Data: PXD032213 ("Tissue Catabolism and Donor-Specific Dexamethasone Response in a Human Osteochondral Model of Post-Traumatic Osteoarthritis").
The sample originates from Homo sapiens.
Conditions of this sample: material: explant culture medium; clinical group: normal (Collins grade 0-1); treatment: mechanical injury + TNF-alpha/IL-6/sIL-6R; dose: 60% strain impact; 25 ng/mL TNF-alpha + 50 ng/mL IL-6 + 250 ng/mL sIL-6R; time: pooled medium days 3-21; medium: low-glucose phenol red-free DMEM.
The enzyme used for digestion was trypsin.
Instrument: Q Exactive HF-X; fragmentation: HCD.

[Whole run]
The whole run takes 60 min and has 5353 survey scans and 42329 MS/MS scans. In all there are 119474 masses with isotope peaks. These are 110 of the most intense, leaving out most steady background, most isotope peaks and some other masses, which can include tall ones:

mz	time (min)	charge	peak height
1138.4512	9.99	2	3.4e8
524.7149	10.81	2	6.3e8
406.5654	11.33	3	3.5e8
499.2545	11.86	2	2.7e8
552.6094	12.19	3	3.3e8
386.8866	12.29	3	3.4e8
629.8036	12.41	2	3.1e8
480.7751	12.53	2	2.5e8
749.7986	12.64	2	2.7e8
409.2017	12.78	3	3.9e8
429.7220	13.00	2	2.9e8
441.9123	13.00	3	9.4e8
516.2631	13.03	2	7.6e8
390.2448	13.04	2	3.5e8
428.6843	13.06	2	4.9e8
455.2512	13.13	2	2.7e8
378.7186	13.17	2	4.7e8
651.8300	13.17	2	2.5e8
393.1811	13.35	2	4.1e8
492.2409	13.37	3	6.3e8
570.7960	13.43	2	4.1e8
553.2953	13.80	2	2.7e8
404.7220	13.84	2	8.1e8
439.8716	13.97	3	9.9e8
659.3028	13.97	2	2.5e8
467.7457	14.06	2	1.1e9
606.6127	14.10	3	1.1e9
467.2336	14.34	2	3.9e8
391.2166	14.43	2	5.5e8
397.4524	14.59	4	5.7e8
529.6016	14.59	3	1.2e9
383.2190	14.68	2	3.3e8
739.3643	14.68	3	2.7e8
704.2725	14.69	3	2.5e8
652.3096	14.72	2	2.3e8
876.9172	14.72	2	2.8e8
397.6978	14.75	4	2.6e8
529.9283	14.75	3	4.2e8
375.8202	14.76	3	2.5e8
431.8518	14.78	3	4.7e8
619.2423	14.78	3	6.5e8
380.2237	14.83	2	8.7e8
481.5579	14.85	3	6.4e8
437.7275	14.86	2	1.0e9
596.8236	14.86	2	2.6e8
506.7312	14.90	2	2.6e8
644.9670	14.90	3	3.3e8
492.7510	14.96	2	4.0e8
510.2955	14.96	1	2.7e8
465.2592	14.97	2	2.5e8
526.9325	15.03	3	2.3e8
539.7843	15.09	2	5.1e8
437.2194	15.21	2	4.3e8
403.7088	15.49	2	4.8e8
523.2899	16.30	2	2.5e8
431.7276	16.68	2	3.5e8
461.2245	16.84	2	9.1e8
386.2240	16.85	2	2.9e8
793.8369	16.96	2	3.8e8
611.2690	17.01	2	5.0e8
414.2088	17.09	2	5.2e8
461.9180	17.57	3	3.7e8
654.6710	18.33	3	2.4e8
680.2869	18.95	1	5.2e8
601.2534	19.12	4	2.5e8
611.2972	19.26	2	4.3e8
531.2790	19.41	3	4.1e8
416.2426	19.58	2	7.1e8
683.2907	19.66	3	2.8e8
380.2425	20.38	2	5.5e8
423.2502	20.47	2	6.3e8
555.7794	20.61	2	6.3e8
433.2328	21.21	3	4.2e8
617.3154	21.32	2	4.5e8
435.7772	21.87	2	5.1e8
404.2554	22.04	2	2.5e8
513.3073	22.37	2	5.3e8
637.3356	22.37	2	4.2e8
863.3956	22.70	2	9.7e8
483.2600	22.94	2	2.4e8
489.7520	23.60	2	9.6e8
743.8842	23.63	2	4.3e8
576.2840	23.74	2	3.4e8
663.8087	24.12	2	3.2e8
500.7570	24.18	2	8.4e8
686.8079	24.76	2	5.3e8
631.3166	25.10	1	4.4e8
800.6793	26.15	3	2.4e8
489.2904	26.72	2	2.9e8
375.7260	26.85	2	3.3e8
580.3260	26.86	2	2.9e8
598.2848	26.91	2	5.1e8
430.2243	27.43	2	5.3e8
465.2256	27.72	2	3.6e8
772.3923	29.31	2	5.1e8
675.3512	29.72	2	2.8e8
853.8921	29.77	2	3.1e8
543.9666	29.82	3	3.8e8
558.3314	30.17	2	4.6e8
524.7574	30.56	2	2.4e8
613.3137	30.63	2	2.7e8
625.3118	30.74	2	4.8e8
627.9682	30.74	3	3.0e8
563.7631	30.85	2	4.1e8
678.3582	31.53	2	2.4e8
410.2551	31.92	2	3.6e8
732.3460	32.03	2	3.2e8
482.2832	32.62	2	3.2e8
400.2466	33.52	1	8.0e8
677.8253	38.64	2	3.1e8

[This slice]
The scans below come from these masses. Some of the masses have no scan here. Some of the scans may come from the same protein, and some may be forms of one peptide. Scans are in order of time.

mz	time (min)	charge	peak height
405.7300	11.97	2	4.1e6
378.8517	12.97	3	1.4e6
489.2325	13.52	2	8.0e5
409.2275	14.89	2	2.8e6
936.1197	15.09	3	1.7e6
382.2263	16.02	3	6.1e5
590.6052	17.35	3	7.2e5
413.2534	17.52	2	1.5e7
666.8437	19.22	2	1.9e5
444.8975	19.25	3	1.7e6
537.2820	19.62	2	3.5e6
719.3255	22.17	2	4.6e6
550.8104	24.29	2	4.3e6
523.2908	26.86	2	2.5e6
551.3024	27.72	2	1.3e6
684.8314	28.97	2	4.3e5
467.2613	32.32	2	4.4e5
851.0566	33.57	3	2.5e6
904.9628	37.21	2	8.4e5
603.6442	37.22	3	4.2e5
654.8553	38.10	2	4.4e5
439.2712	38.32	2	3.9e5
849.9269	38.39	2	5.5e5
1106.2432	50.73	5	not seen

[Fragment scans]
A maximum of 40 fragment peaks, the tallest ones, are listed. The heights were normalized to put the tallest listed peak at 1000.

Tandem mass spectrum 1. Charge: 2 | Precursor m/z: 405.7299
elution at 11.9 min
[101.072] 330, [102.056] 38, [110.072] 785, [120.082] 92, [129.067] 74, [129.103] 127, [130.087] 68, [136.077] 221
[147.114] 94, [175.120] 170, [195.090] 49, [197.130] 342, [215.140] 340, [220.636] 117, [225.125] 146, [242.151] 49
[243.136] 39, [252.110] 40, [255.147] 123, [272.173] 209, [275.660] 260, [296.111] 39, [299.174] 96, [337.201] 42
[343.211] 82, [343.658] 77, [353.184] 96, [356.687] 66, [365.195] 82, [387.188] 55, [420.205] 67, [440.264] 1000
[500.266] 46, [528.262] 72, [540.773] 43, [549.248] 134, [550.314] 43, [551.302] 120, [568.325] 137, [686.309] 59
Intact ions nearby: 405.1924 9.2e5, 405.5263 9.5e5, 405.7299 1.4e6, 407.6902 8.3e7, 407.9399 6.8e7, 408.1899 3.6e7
Peptide candidates:
1. EIQPAPR	0.99
Source protein: Collagen alpha-1(VIII) chain (COL8A1, P27658)
Peaks accounted for:
[101.072] 330 (imm. Q), [102.056] 38 (a1), [110.072] 785 (none), [120.082] 92 (none), [129.067] 74 (none), [129.103] 127 (none), [130.087] 68 (none), [136.077] 221 (none)
[147.114] 94 (none), [175.120] 170 (y1), [195.090] 49 (none), [197.130] 342 (none), [215.140] 340 (a2), [220.636] 117 (y4²⁺), [225.125] 146 (b2-H2O), [242.151] 49 (int. IQ)
[243.136] 39 (b2), [252.110] 40 (none), [255.147] 123 (y2-NH3), [272.173] 209 (y2), [275.660] 260 (none), [296.111] 39 (none), [299.174] 96 (none), [337.201] 42 (none)
[343.211] 82 (y3), [343.658] 77 (none), [353.184] 96 (b3-H2O), [356.687] 66 (none), [365.195] 82 (none), [387.188] 55 (none), [420.205] 67 (none), [440.264] 1000 (y4)
[500.266] 46 (none), [528.262] 72 (none), [540.773] 43 (none), [549.248] 134 (none), [550.314] 43 (none), [551.302] 120 (y5-NH3), [568.325] 137 (y5), [686.309] 59 (none)
Another precursor seems to contribute: HGGLYHENMR (3+), giving b2 195.090, b3 252.110, b4 365.195, y3 420.205, b5 528.262, y4 549.248, y5 686.309

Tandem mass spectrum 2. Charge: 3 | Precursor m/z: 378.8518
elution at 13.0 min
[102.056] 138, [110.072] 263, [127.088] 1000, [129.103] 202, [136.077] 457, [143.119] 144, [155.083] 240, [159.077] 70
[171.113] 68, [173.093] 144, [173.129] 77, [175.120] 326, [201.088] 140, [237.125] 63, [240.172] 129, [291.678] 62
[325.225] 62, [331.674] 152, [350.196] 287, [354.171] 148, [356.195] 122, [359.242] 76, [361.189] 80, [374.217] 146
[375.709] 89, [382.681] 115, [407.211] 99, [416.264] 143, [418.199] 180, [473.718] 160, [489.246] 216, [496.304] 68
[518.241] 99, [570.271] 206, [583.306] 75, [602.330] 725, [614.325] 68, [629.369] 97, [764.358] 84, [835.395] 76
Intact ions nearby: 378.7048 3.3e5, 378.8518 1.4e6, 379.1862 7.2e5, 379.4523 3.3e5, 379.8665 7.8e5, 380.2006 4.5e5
Peptide candidates:
1. VAEAGHYTMR	0.99
Source protein: Platelet-derived growth factor receptor beta (PDGFRB, P09619)
Peaks accounted for:
[102.056] 138 (imm. E), [110.072] 263 (imm. H), [127.088] 1000 (none), [129.103] 202 (none), [136.077] 457 (imm. Y), [143.119] 144 (a2), [155.083] 240 (none), [159.077] 70 (none)
[171.113] 68 (b2), [173.093] 144 (none), [173.129] 77 (none), [175.120] 326 (y1), [201.088] 140 (none), [237.125] 63 (none), [240.172] 129 (none), [291.678] 62 (none)
[325.225] 62 (none), [331.674] 152 (none), [350.196] 287 (none), [354.171] 148 (y5²⁺), [356.195] 122 (none), [359.242] 76 (none), [361.189] 80 (none), [374.217] 146 (none)
[375.709] 89 (none), [382.681] 115 (y6²⁺), [407.211] 99 (y3), [416.264] 143 (none), [418.199] 180 (y7²⁺), [473.718] 160 (y8-H2O²⁺), [489.246] 216 (none), [496.304] 68 (none)
[518.241] 99 (y9²⁺), [570.271] 206 (y4), [583.306] 75 (none), [602.330] 725 (none), [614.325] 68 (none), [629.369] 97 (none), [764.358] 84 (y6), [835.395] 76 (y7)

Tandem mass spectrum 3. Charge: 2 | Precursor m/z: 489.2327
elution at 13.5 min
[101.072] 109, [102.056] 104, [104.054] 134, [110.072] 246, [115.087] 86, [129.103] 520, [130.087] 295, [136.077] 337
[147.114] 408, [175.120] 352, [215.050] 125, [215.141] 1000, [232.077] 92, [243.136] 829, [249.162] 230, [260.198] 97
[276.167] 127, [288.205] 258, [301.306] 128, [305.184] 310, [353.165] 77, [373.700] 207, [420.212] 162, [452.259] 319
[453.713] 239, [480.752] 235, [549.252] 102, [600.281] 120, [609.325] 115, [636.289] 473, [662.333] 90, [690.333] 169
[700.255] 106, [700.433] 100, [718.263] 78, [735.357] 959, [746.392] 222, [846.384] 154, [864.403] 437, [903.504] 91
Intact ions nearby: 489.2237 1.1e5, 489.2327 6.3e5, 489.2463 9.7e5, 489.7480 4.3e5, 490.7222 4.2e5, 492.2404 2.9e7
Peptide candidates:
1. AC[+57.0215]HDSFLK	0.99
Source protein: Protein S100-A11 (S100A11, P31949)
Peaks accounted for:
[101.072] 109 (none), [102.056] 104 (none), [104.054] 134 (none), [110.072] 246 (imm. H), [115.087] 86 (none), [129.103] 520 (y1-H2O), [130.087] 295 (y1-NH3), [136.077] 337 (none)
[147.114] 408 (y1), [175.120] 352 (none), [215.050] 125 (none), [215.141] 1000 (none), [232.077] 92 (b2), [243.136] 829 (none), [249.162] 230 (none), [260.198] 97 (y2)
[276.167] 127 (none), [288.205] 258 (none), [301.306] 128 (none), [305.184] 310 (none), [353.165] 77 (none), [373.700] 207 (y6²⁺), [420.212] 162 (none), [452.259] 319 (none)
[453.713] 239 (y7²⁺), [480.752] 235 (none), [549.252] 102 (none), [600.281] 120 (none), [609.325] 115 (y5), [636.289] 473 (none), [662.333] 90 (none), [690.333] 169 (none)
[700.255] 106 (b6-H2O), [700.433] 100 (none), [718.263] 78 (b6), [735.357] 959 (none), [746.392] 222 (y6), [846.384] 154 (none), [864.403] 437 (none), [903.504] 91 (none)

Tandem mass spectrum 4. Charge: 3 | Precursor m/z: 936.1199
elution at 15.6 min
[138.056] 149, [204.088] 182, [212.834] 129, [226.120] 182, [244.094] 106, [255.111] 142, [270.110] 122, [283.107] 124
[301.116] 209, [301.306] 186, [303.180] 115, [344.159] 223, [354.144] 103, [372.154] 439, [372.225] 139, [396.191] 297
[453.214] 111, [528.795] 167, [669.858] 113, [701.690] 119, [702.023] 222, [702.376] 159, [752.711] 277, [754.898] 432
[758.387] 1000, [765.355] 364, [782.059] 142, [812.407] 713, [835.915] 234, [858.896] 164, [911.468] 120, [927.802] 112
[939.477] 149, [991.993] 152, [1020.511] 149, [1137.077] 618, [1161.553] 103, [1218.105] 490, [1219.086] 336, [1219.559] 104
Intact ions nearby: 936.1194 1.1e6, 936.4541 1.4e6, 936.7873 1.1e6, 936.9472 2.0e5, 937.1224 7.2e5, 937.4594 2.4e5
Peptide candidates:
1. STHTDGGGSSPAGEQEPSQHRTGAAVQR at M+1	0.55
2. YGSGSGQQSVTGVTSVDDSNSYWRIR	0.10
3. none of these	0.35
Source protein: Papilin (PAPLN, O95428), if the peptide is right
Peaks accounted for (top candidate):
[138.056] 149 (none), [204.088] 182 (none), [212.834] 129 (none), [226.120] 182 (none), [244.094] 106 (none), [255.111] 142 (none), [270.110] 122 (none), [283.107] 124 (none)
[301.116] 209 (none), [301.306] 186 (none), [303.180] 115 (y2), [344.159] 223 (none), [354.144] 103 (none), [372.154] 439 (none), [372.225] 139 (none), [396.191] 297 (none)
[453.214] 111 (none), [528.795] 167 (none), [669.858] 113 (none), [701.690] 119 (none), [702.023] 222 (none), [702.376] 159 (y7), [752.711] 277 (none), [754.898] 432 (none)
[758.387] 1000 (none), [765.355] 364 (none), [782.059] 142 (none), [812.407] 713 (none), [835.915] 234 (none), [858.896] 164 (none), [911.468] 120 (y17²⁺), [927.802] 112 (none)
[939.477] 149 (none), [991.993] 152 (none), [1020.511] 149 (none), [1137.077] 618 (none), [1161.553] 103 (none), [1218.105] 490 (none), [1219.086] 336 (none), [1219.559] 104 (none)

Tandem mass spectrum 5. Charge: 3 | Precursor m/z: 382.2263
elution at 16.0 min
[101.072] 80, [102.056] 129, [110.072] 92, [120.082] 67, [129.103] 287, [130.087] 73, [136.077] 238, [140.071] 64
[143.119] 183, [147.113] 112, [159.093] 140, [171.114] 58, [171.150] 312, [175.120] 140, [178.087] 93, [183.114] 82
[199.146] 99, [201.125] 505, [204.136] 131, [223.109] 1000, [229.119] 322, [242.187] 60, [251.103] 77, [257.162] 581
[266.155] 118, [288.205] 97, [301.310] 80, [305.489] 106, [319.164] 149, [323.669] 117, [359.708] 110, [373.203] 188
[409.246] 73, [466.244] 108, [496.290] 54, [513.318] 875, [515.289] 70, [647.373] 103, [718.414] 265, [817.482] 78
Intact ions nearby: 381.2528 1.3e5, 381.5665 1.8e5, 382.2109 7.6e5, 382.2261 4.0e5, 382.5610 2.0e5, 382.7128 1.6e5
Peptide candidates:
1. VEVVASLKN[+0.9840]GK	0.99
Source protein: C-X-C motif chemokine 5 (CXCL5, P42830) (or a close relative)
Peaks accounted for:
[101.072] 80 (none), [102.056] 129 (imm. E), [110.072] 92 (none), [120.082] 67 (none), [129.103] 287 (y1-H2O), [130.087] 73 (y1-NH3), [136.077] 238 (none), [140.071] 64 (none)
[143.119] 183 (none), [147.113] 112 (y1), [159.093] 140 (none), [171.114] 58 (none), [171.150] 312 (none), [175.120] 140 (none), [178.087] 93 (none), [183.114] 82 (none)
[199.146] 99 (none), [201.125] 505 (a2), [204.136] 131 (y2), [223.109] 1000 (none), [229.119] 322 (b2), [242.187] 60 (none), [251.103] 77 (none), [257.162] 581 (none)
[266.155] 118 (none), [288.205] 97 (none), [301.310] 80 (none), [305.489] 106 (none), [319.164] 149 (y3), [323.669] 117 (none), [359.708] 110 (y7²⁺), [373.203] 188 (none)
[409.246] 73 (y8²⁺), [466.244] 108 (none), [496.290] 54 (none), [513.318] 875 (none), [515.289] 70 (none), [647.373] 103 (y6), [718.414] 265 (y7), [817.482] 78 (y8)

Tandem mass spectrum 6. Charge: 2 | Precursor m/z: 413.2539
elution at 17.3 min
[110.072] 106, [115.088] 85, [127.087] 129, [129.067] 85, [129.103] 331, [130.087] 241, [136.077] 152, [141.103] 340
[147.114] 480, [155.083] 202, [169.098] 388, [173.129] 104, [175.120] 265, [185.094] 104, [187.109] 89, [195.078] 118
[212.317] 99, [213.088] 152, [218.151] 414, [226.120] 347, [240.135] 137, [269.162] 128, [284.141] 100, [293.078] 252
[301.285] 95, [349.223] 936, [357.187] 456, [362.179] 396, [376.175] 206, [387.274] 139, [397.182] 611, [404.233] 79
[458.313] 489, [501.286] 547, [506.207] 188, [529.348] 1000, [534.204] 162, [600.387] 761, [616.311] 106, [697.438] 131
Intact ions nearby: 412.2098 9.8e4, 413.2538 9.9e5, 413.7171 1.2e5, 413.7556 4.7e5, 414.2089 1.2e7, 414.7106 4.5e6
Peptide candidates:
1. AGPAAAVLR	0.99
Source protein: C-X-C motif chemokine 5 (CXCL5, P42830)
Peaks accounted for:
[110.072] 106 (none), [115.088] 85 (none), [127.087] 129 (none), [129.067] 85 (b2), [129.103] 331 (none), [130.087] 241 (none), [136.077] 152 (none), [141.103] 340 (none)
[147.114] 480 (none), [155.083] 202 (none), [169.098] 388 (none), [173.129] 104 (none), [175.120] 265 (y1), [185.094] 104 (none), [187.109] 89 (none), [195.078] 118 (none)
[212.317] 99 (none), [213.088] 152 (none), [218.151] 414 (none), [226.120] 347 (b3), [240.135] 137 (int. PAA), [269.162] 128 (none), [284.141] 100 (none), [293.078] 252 (none)
[301.285] 95 (none), [349.223] 936 (y7²⁺), [357.187] 456 (none), [362.179] 396 (none), [376.175] 206 (none), [387.274] 139 (y3), [397.182] 611 (none), [404.233] 79 (none)
[458.313] 489 (y4), [501.286] 547 (none), [506.207] 188 (none), [529.348] 1000 (y5), [534.204] 162 (none), [600.387] 761 (y6), [616.311] 106 (none), [697.438] 131 (y7)

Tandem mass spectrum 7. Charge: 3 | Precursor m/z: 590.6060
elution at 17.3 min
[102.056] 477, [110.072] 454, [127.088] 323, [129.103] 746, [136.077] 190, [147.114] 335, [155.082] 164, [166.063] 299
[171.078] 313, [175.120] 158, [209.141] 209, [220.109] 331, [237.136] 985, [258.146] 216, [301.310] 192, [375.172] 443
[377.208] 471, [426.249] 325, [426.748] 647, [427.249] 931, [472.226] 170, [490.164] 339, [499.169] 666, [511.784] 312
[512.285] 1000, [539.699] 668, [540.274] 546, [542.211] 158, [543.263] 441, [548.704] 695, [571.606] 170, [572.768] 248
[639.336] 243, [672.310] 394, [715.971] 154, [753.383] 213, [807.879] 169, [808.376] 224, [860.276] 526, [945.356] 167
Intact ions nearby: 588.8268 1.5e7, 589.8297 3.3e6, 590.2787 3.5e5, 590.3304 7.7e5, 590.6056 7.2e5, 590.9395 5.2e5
Peptide candidates:
1. KMDPAEEDTNVYTEK	0.99
Source protein: Syndecan-2 (SDC2, P34741)
Peaks accounted for:
[102.056] 477 (imm. E), [110.072] 454 (none), [127.088] 323 (none), [129.103] 746 (y1-H2O), [136.077] 190 (imm. Y), [147.114] 335 (y1), [155.082] 164 (none), [166.063] 299 (none)
[171.078] 313 (none), [175.120] 158 (none), [209.141] 209 (none), [220.109] 331 (none), [237.136] 985 (none), [258.146] 216 (y2-H2O), [301.310] 192 (none), [375.172] 443 (b3)
[377.208] 471 (y3), [426.249] 325 (none), [426.748] 647 (none), [427.249] 931 (none), [472.226] 170 (b4), [490.164] 339 (none), [499.169] 666 (none), [511.784] 312 (none)
[512.285] 1000 (none), [539.699] 668 (none), [540.274] 546 (y4), [542.211] 158 (int. PAEED), [543.263] 441 (b5), [548.704] 695 (none), [571.606] 170 (none), [572.768] 248 (none)
[639.336] 243 (y5), [672.310] 394 (b6), [715.971] 154 (none), [753.383] 213 (y6), [807.879] 169 (none), [808.376] 224 (none), [860.276] 526 (none), [945.356] 167 (none)

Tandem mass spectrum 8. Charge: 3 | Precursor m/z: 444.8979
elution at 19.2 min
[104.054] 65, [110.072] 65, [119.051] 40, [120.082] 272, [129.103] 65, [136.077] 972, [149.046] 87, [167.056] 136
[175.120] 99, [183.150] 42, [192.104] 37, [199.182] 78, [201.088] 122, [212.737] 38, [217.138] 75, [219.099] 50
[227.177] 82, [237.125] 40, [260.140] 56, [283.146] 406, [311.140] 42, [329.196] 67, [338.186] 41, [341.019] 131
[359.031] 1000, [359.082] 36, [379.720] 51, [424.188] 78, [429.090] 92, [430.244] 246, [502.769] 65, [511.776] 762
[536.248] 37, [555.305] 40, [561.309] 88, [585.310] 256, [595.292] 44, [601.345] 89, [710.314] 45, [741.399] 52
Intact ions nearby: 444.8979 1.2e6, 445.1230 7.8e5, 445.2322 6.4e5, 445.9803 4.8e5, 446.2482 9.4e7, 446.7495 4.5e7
Peptide candidates:
1. YFYTSVSRPGR	0.99
Source protein: HLA class I histocompatibility antigen, B alpha chain (HLA-B, P01889)
Peaks accounted for:
[104.054] 65 (none), [110.072] 65 (none), [119.051] 40 (none), [120.082] 272 (imm. F), [129.103] 65 (none), [136.077] 972 (imm. Y), [149.046] 87 (none), [167.056] 136 (none)
[175.120] 99 (y1), [183.150] 42 (none), [192.104] 37 (none), [199.182] 78 (none), [201.088] 122 (none), [212.737] 38 (none), [217.138] 75 (none), [219.099] 50 (none)
[227.177] 82 (none), [237.125] 40 (none), [260.140] 56 (none), [283.146] 406 (a2), [311.140] 42 (b2), [329.196] 67 (y3), [338.186] 41 (none), [341.019] 131 (none)
[359.031] 1000 (none), [359.082] 36 (none), [379.720] 51 (y7²⁺), [424.188] 78 (none), [429.090] 92 (none), [430.244] 246 (y8²⁺), [502.769] 65 (y9-H2O²⁺), [511.776] 762 (y9²⁺)
[536.248] 37 (none), [555.305] 40 (y5-NH3), [561.309] 88 (none), [585.310] 256 (y10²⁺), [595.292] 44 (none), [601.345] 89 (none), [710.314] 45 (none), [741.399] 52 (y7-NH3)

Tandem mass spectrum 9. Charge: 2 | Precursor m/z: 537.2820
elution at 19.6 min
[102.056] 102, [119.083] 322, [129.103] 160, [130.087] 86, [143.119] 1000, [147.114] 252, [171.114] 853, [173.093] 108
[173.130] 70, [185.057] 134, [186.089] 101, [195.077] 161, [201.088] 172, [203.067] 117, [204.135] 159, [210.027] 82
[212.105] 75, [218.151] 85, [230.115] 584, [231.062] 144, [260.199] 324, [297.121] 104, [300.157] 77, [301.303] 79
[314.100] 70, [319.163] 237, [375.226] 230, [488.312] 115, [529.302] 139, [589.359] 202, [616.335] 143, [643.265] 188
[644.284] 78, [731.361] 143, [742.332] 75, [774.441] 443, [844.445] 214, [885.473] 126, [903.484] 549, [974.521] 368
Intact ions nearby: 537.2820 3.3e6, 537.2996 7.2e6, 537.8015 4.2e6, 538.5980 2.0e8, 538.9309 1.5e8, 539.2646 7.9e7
Peptide candidates:
1. TQIDSPLN[+0.9840]GK	0.99
Source protein: Vascular cell adhesion protein 1 (VCAM1, P19320)
Peaks accounted for:
[102.056] 102 (none), [119.083] 322 (none), [129.103] 160 (y1-H2O), [130.087] 86 (y1-NH3), [143.119] 1000 (none), [147.114] 252 (y1), [171.114] 853 (none), [173.093] 108 (none)
[173.130] 70 (none), [185.057] 134 (none), [186.089] 101 (none), [195.077] 161 (none), [201.088] 172 (none), [203.067] 117 (none), [204.135] 159 (y2), [210.027] 82 (none)
[212.105] 75 (b2-H2O), [218.151] 85 (none), [230.115] 584 (b2), [231.062] 144 (none), [260.199] 324 (none), [297.121] 104 (none), [300.157] 77 (y6-NH3²⁺), [301.303] 79 (none)
[314.100] 70 (none), [319.163] 237 (y3), [375.226] 230 (none), [488.312] 115 (none), [529.302] 139 (y5), [589.359] 202 (none), [616.335] 143 (y6), [643.265] 188 (none)
[644.284] 78 (none), [731.361] 143 (y7), [742.332] 75 (none), [774.441] 443 (none), [844.445] 214 (y8), [885.473] 126 (none), [903.484] 549 (none), [974.521] 368 (none)

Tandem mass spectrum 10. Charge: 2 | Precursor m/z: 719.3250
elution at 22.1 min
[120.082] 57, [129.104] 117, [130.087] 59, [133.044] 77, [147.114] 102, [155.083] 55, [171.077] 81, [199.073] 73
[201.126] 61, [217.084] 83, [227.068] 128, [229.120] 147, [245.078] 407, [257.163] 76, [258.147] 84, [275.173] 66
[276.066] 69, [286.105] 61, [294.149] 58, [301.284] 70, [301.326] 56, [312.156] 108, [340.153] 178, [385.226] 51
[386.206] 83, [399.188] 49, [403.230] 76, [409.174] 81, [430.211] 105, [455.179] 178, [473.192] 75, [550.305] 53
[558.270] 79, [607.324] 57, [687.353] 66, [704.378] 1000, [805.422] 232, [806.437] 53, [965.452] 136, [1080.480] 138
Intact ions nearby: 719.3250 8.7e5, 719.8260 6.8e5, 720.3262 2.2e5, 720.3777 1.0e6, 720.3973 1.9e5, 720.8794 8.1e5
Peptide candidates:
1. EDLDC[+57.0215]TPGFQQK	0.99
Source protein: Cadherin-13 (CDH13, P55290)
Peaks accounted for:
[120.082] 57 (imm. F), [129.104] 117 (y1-H2O), [130.087] 59 (y1-NH3), [133.044] 77 (imm. C(cam)), [147.114] 102 (y1), [155.083] 55 (int. PG), [171.077] 81 (none), [199.073] 73 (none)
[201.126] 61 (int. DL-CO), [217.084] 83 (a2), [227.068] 128 (b2-H2O), [229.120] 147 (int. DL), [245.078] 407 (b2), [257.163] 76 (y2-H2O), [258.147] 84 (y2-NH3), [275.173] 66 (y2)
[276.066] 69 (int. DC[+57.0215]), [286.105] 61 (none), [294.149] 58 (none), [301.284] 70 (none), [301.326] 56 (none), [312.156] 108 (none), [340.153] 178 (b3-H2O), [385.226] 51 (none)
[386.206] 83 (y3-NH3), [399.188] 49 (none), [403.230] 76 (y3), [409.174] 81 (none), [430.211] 105 (int. PGFQ), [455.179] 178 (b4-H2O), [473.192] 75 (b4), [550.305] 53 (y4)
[558.270] 79 (int. PGFQQ), [607.324] 57 (y5), [687.353] 66 (y6-NH3), [704.378] 1000 (y6), [805.422] 232 (y7), [806.437] 53 (none), [965.452] 136 (y8), [1080.480] 138 (y9)

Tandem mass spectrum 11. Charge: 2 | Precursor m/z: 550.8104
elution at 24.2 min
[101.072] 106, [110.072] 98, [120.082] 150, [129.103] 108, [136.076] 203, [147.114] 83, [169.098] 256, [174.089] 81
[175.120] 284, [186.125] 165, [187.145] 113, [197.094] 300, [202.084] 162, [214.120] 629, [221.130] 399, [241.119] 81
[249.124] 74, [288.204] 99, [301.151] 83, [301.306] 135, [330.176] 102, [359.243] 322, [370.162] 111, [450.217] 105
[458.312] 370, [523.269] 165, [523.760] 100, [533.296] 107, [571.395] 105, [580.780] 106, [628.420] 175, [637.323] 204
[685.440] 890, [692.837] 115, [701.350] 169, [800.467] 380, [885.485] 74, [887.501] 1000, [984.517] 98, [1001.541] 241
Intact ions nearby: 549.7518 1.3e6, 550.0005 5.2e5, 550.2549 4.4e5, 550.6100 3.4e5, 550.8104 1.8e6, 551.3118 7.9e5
Peptide candidates:
1. VNSDGGLVALR	0.99
Source protein: Cadherin-13 (CDH13, P55290)
Peaks accounted for:
[101.072] 106 (none), [110.072] 98 (none), [120.082] 150 (none), [129.103] 108 (none), [136.076] 203 (none), [147.114] 83 (none), [169.098] 256 (none), [174.089] 81 (int. NS-CO)
[175.120] 284 (y1), [186.125] 165 (a2), [187.145] 113 (none), [197.094] 300 (b2-NH3), [202.084] 162 (int. NS), [214.120] 629 (b2), [221.130] 399 (none), [241.119] 81 (none)
[249.124] 74 (none), [288.204] 99 (y2), [301.151] 83 (b3), [301.306] 135 (none), [330.176] 102 (none), [359.243] 322 (y3), [370.162] 111 (none), [450.217] 105 (none)
[458.312] 370 (y4), [523.269] 165 (none), [523.760] 100 (none), [533.296] 107 (none), [571.395] 105 (y5), [580.780] 106 (none), [628.420] 175 (y6), [637.323] 204 (none)
[685.440] 890 (y7), [692.837] 115 (none), [701.350] 169 (none), [800.467] 380 (y8), [885.485] 74 (none), [887.501] 1000 (y9), [984.517] 98 (y10-NH3), [1001.541] 241 (y10)

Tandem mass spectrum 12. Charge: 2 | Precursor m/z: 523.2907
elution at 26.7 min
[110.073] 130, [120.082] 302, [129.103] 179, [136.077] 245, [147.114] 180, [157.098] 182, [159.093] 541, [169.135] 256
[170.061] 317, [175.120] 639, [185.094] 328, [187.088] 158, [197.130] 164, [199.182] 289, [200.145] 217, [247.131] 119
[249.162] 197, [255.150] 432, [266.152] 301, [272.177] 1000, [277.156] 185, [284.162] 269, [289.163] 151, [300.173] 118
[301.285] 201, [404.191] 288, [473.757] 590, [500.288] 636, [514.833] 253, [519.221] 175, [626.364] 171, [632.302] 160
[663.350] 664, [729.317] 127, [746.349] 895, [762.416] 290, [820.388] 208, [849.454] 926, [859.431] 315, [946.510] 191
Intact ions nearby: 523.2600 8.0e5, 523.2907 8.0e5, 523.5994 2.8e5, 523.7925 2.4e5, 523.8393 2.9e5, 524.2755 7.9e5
Peptide candidates:
1. VPSVYPLDR	0.99
Source protein: Vascular cell adhesion protein 1 (VCAM1, P19320)
Peaks accounted for:
[110.073] 130 (none), [120.082] 302 (none), [129.103] 179 (none), [136.077] 245 (imm. Y), [147.114] 180 (none), [157.098] 182 (none), [159.093] 541 (none), [169.135] 256 (a2)
[170.061] 317 (none), [175.120] 639 (y1), [185.094] 328 (none), [187.088] 158 (none), [197.130] 164 (b2), [199.182] 289 (none), [200.145] 217 (none), [247.131] 119 (none)
[249.162] 197 (none), [255.150] 432 (none), [266.152] 301 (b3-H2O), [272.177] 1000 (none), [277.156] 185 (none), [284.162] 269 (b3), [289.163] 151 (none), [300.173] 118 (none)
[301.285] 201 (none), [404.191] 288 (none), [473.757] 590 (y8²⁺), [500.288] 636 (y4), [514.833] 253 (none), [519.221] 175 (none), [626.364] 171 (none), [632.302] 160 (none)
[663.350] 664 (y5), [729.317] 127 (none), [746.349] 895 (none), [762.416] 290 (y6), [820.388] 208 (none), [849.454] 926 (y7), [859.431] 315 (none), [946.510] 191 (y8)

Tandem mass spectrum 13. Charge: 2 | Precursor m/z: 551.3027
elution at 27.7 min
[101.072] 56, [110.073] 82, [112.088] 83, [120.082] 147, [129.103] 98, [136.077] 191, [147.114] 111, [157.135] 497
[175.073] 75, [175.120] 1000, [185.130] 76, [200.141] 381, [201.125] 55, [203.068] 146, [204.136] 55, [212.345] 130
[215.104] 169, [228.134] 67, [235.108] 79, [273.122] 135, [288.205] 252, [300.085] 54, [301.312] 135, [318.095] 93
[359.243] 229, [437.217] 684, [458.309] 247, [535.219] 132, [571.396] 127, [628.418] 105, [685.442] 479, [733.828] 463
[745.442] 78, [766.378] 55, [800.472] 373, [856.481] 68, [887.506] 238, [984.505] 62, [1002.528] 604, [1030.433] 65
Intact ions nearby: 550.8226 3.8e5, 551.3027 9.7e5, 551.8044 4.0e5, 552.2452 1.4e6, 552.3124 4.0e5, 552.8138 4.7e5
Against scan 11, the neutral mass is about 0.98 Da heavier. Shared peaks include scan 11's y2, y3, y4, y5, y6, y7, y8 and y9. Moved by the same mass: that scan's b2 to 215.104, y10 to 1002.528.
Peptide candidates:
1. VN[+0.9840]SDGGLVALR	0.99
Source protein: Cadherin-13 (CDH13, P55290)
Peaks accounted for:
[101.072] 56 (none), [110.073] 82 (none), [112.088] 83 (imm. R-NH3), [120.082] 147 (none), [129.103] 98 (none), [136.077] 191 (none), [147.114] 111 (none), [157.135] 497 (int. AL-CO)
[175.073] 75 (int. N[+0.9840]S-CO), [175.120] 1000 (y1), [185.130] 76 (int. AL), [200.141] 381 (none), [201.125] 55 (none), [203.068] 146 (int. N[+0.9840]S), [204.136] 55 (none), [212.345] 130 (none)
[215.104] 169 (b2), [228.134] 67 (int. GGL), [235.108] 79 (none), [273.122] 135 (none), [288.205] 252 (y2), [300.085] 54 (int. N[+0.9840]SD-H2O), [301.312] 135 (none), [318.095] 93 (int. N[+0.9840]SD)
[359.243] 229 (y3), [437.217] 684 (none), [458.309] 247 (y4), [535.219] 132 (none), [571.396] 127 (y5), [628.418] 105 (y6), [685.442] 479 (y7), [733.828] 463 (none)
[745.442] 78 (none), [766.378] 55 (none), [800.472] 373 (y8), [856.481] 68 (none), [887.506] 238 (y9), [984.505] 62 (none), [1002.528] 604 (y10), [1030.433] 65 (none)

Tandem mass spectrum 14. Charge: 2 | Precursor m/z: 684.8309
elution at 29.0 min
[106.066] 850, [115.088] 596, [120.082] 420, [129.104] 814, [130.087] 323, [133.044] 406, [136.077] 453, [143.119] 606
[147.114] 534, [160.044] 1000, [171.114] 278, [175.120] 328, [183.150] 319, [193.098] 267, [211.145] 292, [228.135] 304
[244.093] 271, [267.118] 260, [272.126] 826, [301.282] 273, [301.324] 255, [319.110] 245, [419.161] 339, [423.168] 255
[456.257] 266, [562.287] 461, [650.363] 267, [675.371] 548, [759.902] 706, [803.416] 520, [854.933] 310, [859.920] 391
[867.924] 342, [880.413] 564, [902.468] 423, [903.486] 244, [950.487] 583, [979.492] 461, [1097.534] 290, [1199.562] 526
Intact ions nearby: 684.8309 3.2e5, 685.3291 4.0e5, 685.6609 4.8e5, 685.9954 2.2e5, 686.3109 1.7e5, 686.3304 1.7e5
Peptide candidates:
1. DGVM[+15.9949]FQIDQATK	0.99
Source protein: Mammalian ependymin-related protein 1 (EPDR1, Q9UM22)
Peaks accounted for:
[106.066] 850 (none), [115.088] 596 (none), [120.082] 420 (imm. F), [129.104] 814 (y1-H2O), [130.087] 323 (y1-NH3), [133.044] 406 (none), [136.077] 453 (none), [143.119] 606 (none)
[147.114] 534 (y1), [160.044] 1000 (none), [171.114] 278 (none), [175.120] 328 (none), [183.150] 319 (none), [193.098] 267 (none), [211.145] 292 (none), [228.135] 304 (none)
[244.093] 271 (none), [267.118] 260 (none), [272.126] 826 (b3), [301.282] 273 (none), [301.324] 255 (none), [319.110] 245 (none), [419.161] 339 (b4), [423.168] 255 (none)
[456.257] 266 (none), [562.287] 461 (y5), [650.363] 267 (none), [675.371] 548 (y6), [759.902] 706 (none), [803.416] 520 (none), [854.933] 310 (none), [859.920] 391 (none)
[867.924] 342 (none), [880.413] 564 (none), [902.468] 423 (none), [903.486] 244 (none), [950.487] 583 (none), [979.492] 461 (none), [1097.534] 290 (y9), [1199.562] 526 (none)

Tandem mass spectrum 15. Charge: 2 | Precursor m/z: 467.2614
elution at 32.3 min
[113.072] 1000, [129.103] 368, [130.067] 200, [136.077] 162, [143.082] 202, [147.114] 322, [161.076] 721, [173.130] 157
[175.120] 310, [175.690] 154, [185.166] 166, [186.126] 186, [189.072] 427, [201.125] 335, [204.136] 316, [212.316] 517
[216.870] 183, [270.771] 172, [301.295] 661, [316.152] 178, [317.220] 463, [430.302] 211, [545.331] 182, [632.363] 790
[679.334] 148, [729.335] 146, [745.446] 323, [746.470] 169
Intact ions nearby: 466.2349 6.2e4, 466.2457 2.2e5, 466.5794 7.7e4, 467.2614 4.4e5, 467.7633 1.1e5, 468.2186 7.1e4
Peptide candidates:
1. GMISN[+0.9840]LLGK	0.99
Source protein: Plasminogen activator inhibitor 1 (SERPINE1, P05121)
Peaks accounted for:
[113.072] 1000 (none), [129.103] 368 (y1-H2O), [130.067] 200 (none), [136.077] 162 (none), [143.082] 202 (none), [147.114] 322 (y1), [161.076] 721 (a2), [173.130] 157 (int. IS-CO)
[175.120] 310 (none), [175.690] 154 (none), [185.166] 166 (none), [186.126] 186 (y2-H2O), [189.072] 427 (b2), [201.125] 335 (int. IS), [204.136] 316 (y2), [212.316] 517 (none)
[216.870] 183 (none), [270.771] 172 (none), [301.295] 661 (none), [316.152] 178 (int. ISN[+0.9840]), [317.220] 463 (y3), [430.302] 211 (y4), [545.331] 182 (y5), [632.363] 790 (y6)
[679.334] 148 (none), [729.335] 146 (none), [745.446] 323 (y7), [746.470] 169 (none)

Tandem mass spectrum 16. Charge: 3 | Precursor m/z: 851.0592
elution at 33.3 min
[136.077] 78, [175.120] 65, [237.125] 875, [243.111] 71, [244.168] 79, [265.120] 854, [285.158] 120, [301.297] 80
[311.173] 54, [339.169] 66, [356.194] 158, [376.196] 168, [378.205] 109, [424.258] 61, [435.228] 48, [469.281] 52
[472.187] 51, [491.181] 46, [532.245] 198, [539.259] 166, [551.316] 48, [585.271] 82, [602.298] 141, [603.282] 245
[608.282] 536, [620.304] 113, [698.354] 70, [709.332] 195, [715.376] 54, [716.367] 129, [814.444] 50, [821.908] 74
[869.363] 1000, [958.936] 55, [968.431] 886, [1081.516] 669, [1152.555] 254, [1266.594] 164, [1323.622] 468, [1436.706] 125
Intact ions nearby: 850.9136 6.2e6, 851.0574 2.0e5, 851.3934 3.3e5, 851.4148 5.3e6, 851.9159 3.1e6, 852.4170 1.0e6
Peptide candidates: no peptide assigned

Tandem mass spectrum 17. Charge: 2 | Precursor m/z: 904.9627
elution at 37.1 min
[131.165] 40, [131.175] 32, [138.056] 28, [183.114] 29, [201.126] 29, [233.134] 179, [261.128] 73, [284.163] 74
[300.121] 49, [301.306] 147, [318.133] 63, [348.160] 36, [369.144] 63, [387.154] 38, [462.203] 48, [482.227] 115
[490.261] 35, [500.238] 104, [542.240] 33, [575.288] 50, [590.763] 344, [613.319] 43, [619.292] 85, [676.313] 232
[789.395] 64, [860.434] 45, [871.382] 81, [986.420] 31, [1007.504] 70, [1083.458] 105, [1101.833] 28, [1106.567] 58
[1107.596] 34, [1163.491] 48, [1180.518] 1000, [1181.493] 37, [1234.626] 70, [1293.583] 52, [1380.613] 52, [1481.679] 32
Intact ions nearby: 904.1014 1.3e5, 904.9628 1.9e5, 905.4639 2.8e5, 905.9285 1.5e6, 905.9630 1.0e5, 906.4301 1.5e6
Peptide candidates:
1. M[+15.9949]ISNLQVFAIGPQC[+57.0215]SK	0.99
Source protein: C-X-C motif chemokine 5 (CXCL5, P42830)
Peaks accounted for:
[131.165] 40 (none), [131.175] 32 (none), [138.056] 28 (none), [183.114] 29 (none), [201.126] 29 (none), [233.134] 179 (a2), [261.128] 73 (b2), [284.163] 74 (b3-CH4SO)
[300.121] 49 (none), [301.306] 147 (none), [318.133] 63 (none), [348.160] 36 (b3), [369.144] 63 (none), [387.154] 38 (none), [462.203] 48 (b4), [482.227] 115 (none)
[490.261] 35 (none), [500.238] 104 (none), [542.240] 33 (none), [575.288] 50 (b5), [590.763] 344 (none), [613.319] 43 (none), [619.292] 85 (y5), [676.313] 232 (y6)
[789.395] 64 (y7), [860.434] 45 (y8), [871.382] 81 (none), [986.420] 31 (none), [1007.504] 70 (y9), [1083.458] 105 (none), [1101.833] 28 (none), [1106.567] 58 (y10)
[1107.596] 34 (none), [1163.491] 48 (none), [1180.518] 1000 (none), [1181.493] 37 (none), [1234.626] 70 (y11), [1293.583] 52 (none), [1380.613] 52 (none), [1481.679] 32 (none)
Another precursor seems to contribute: ISETSLPPDMYEC[+57.0215]LR (2+), giving b2 201.126, y6 871.382, y8 1083.458, y9 1180.518, y12 1481.679

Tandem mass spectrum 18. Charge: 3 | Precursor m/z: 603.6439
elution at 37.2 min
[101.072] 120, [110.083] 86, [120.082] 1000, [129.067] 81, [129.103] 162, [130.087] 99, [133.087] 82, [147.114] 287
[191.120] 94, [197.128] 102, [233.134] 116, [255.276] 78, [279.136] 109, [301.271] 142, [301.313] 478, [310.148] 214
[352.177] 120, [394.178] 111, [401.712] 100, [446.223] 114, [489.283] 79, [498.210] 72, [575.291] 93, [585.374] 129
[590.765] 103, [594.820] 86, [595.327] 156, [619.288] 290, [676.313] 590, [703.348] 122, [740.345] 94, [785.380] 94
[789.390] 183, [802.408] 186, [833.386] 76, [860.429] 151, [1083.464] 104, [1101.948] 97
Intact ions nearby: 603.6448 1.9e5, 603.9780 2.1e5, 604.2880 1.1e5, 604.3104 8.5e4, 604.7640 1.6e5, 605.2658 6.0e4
The same neutral mass as scan 17, in a different charge state and at about the same time. Shared peaks include scan 17's b5, y5, y6, y7 and y8.
Peptide candidates:
1. M[+15.9949]ISNLQVFAIGPQC[+57.0215]SK	0.99
Source protein: C-X-C motif chemokine 5 (CXCL5, P42830)
Peaks accounted for:
[101.072] 120 (imm. Q), [110.083] 86 (none), [120.082] 1000 (imm. F), [129.067] 81 (none), [129.103] 162 (y1-H2O), [130.087] 99 (y1-NH3), [133.087] 82 (none), [147.114] 287 (y1)
[191.120] 94 (none), [197.128] 102 (b2-CH4SO), [233.134] 116 (a2), [255.276] 78 (none), [279.136] 109 (none), [301.271] 142 (none), [301.313] 478 (none), [310.148] 214 (y5²⁺)
[352.177] 120 (none), [394.178] 111 (y3), [401.712] 100 (none), [446.223] 114 (none), [489.283] 79 (none), [498.210] 72 (none), [575.291] 93 (b5), [585.374] 129 (none)
[590.765] 103 (none), [594.820] 86 (none), [595.327] 156 (none), [619.288] 290 (y5), [676.313] 590 (y6), [703.348] 122 (b6), [740.345] 94 (none), [785.380] 94 (b7-NH3)
[789.390] 183 (y7), [802.408] 186 (b7), [833.386] 76 (none), [860.429] 151 (y8), [1083.464] 104 (none), [1101.948] 97 (none)

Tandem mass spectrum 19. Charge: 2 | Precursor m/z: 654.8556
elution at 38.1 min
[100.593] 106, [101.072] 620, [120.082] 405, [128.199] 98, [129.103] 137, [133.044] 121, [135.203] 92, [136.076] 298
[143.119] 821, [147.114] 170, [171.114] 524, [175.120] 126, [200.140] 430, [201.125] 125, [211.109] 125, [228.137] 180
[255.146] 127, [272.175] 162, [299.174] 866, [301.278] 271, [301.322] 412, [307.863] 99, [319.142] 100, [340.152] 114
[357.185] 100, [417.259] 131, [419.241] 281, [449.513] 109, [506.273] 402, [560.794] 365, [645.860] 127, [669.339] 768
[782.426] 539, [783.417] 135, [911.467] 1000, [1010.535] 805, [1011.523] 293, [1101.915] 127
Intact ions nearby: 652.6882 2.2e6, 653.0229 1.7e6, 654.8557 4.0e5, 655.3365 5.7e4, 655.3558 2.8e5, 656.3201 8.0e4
Peptide candidates:
1. GIQVELYSFPR	0.99
Source protein: Vascular cell adhesion protein 1 (VCAM1, P19320)
Peaks accounted for:
[100.593] 106 (none), [101.072] 620 (imm. Q), [120.082] 405 (imm. F), [128.199] 98 (none), [129.103] 137 (none), [133.044] 121 (none), [135.203] 92 (none), [136.076] 298 (imm. Y)
[143.119] 821 (a2), [147.114] 170 (none), [171.114] 524 (b2), [175.120] 126 (y1), [200.140] 430 (int. QV-CO), [201.125] 125 (none), [211.109] 125 (none), [228.137] 180 (int. QV)
[255.146] 127 (y2-NH3), [272.175] 162 (y2), [299.174] 866 (b3), [301.278] 271 (none), [301.322] 412 (none), [307.863] 99 (none), [319.142] 100 (none), [340.152] 114 (none)
[357.185] 100 (none), [417.259] 131 (none), [419.241] 281 (y3), [449.513] 109 (none), [506.273] 402 (y4), [560.794] 365 (y9-H2O²⁺), [645.860] 127 (none), [669.339] 768 (y5)
[782.426] 539 (y6), [783.417] 135 (none), [911.467] 1000 (y7), [1010.535] 805 (y8), [1011.523] 293 (none), [1101.915] 127 (none)

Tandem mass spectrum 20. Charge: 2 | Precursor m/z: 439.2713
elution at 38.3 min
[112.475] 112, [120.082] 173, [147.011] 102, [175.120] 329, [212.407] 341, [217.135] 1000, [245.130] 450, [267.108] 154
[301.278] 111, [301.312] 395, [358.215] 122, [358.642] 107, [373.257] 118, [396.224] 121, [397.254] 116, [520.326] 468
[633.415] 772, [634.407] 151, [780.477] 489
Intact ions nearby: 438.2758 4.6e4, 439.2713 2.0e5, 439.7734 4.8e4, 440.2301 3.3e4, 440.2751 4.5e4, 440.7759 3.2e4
Peptide candidates:
1. PFLFVVR	0.99
Source protein: Plasminogen activator inhibitor 1 (SERPINE1, P05121)
Peaks accounted for:
[112.475] 112 (none), [120.082] 173 (imm. F), [147.011] 102 (none), [175.120] 329 (y1), [212.407] 341 (none), [217.135] 1000 (a2), [245.130] 450 (b2), [267.108] 154 (none)
[301.278] 111 (none), [301.312] 395 (none), [358.215] 122 (b3), [358.642] 107 (none), [373.257] 118 (y3), [396.224] 121 (none), [397.254] 116 (none), [520.326] 468 (y4)
[633.415] 772 (y5), [634.407] 151 (none), [780.477] 489 (y6)

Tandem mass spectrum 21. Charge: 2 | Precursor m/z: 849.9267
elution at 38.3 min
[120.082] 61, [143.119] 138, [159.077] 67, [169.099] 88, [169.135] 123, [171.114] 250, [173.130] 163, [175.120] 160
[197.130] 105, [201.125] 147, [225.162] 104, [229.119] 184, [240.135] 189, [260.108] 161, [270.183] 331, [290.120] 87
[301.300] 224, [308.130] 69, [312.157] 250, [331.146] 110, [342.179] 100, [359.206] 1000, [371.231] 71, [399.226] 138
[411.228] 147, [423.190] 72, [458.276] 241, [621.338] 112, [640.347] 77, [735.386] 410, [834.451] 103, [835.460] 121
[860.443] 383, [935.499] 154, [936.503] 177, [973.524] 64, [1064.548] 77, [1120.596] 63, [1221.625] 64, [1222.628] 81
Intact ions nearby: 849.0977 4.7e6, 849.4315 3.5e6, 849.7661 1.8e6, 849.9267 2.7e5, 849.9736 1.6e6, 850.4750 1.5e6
Peptide candidates:
1. SLEM[+15.9949]TFIPTIEDTGK at M+1	0.90
Source protein: Vascular cell adhesion protein 1 (VCAM1, P19320)
Peaks accounted for:
[120.082] 61 (imm. F), [143.119] 138 (none), [159.077] 67 (none), [169.099] 88 (none), [169.135] 123 (none), [171.114] 250 (none), [173.130] 163 (a2), [175.120] 160 (none)
[197.130] 105 (none), [201.125] 147 (b2), [225.162] 104 (none), [229.119] 184 (none), [240.135] 189 (none), [260.108] 161 (none), [270.183] 331 (none), [290.120] 87 (none)
[301.300] 224 (none), [308.130] 69 (none), [312.157] 250 (b3-H2O), [331.146] 110 (none), [342.179] 100 (none), [359.206] 1000 (none), [371.231] 71 (none), [399.226] 138 (none)
[411.228] 147 (none), [423.190] 72 (none), [458.276] 241 (none), [621.338] 112 (none), [640.347] 77 (none), [735.386] 410 (none), [834.451] 103 (none), [835.460] 121 (none)
[860.443] 383 (y8), [935.499] 154 (none), [936.503] 177 (none), [973.524] 64 (y9), [1064.548] 77 (none), [1120.596] 63 (y10), [1221.625] 64 (none), [1222.628] 81 (none)

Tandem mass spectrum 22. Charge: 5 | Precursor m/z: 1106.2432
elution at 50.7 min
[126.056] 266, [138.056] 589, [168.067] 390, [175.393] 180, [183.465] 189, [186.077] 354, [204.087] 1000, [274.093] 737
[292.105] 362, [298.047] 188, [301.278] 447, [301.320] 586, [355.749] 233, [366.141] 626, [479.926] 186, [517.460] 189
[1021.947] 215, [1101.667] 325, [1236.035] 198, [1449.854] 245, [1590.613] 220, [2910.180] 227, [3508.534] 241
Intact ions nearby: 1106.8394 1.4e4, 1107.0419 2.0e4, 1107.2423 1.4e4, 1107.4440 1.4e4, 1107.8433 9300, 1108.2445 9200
Peptide candidates: unassigned

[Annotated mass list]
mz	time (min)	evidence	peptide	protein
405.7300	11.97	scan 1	EIQPAPR	COL8A1
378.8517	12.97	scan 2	VAEAGHYTMR	PDGFRB
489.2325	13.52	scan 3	AC[+57.0215]HDSFLK	S100A11
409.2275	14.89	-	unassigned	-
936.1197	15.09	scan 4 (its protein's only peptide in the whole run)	STHTDGGGSSPAGEQEPSQHRTGAAVQR at M+1 (uncertain)	PAPLN, if the peptide is right (rests on one peptide)
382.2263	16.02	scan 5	VEVVASLKN[+0.9840]GK	CXCL5 (or a close relative)
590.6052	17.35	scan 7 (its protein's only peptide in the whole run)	KMDPAEEDTNVYTEK	SDC2 (rests on one peptide)
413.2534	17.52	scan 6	AGPAAAVLR	CXCL5
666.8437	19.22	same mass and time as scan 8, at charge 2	YFYTSVSRPGR	HLA-B
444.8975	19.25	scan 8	YFYTSVSRPGR	HLA-B
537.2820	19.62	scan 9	TQIDSPLN[+0.9840]GK	VCAM1
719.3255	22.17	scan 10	EDLDC[+57.0215]TPGFQQK	CDH13
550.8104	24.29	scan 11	VNSDGGLVALR	CDH13
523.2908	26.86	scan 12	VPSVYPLDR	VCAM1
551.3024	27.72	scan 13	VN[+0.9840]SDGGLVALR	CDH13
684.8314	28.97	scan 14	DGVM[+15.9949]FQIDQATK	EPDR1
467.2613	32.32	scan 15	GMISN[+0.9840]LLGK	SERPINE1
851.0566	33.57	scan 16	unassigned	-
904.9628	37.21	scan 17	M[+15.9949]ISNLQVFAIGPQC[+57.0215]SK	CXCL5
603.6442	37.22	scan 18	M[+15.9949]ISNLQVFAIGPQC[+57.0215]SK	CXCL5
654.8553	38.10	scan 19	GIQVELYSFPR	VCAM1
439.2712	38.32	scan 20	PFLFVVR	SERPINE1
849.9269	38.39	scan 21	SLEM[+15.9949]TFIPTIEDTGK at M+1	VCAM1
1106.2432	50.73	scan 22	unassigned	-

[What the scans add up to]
- Scans 5, 6, 17 and 18: 3 peptides of C-X-C motif chemokine 5 (CXCL5, P42830). These scans cover residues 37-45 and 62-88 of its 114 residues. 1 of the peptides could also come from a close relative.
- Scans 9, 12, 19 and 21: 4 peptides of Vascular cell adhesion protein 1 (VCAM1, P19320). These scans cover residues 61-70, 395-405, 427-435 and 465-479 of its 739 residues.
- Scans 10, 11 and 13: 2 peptides of Cadherin-13 (CDH13, P55290). These scans cover residues 23-34 and 75-85 of its 713 residues.
- Scans 15 and 20: 2 peptides of Plasminogen activator inhibitor 1 (SERPINE1, P05121). These scans cover residues 169-177 and 380-386 of its 402 residues.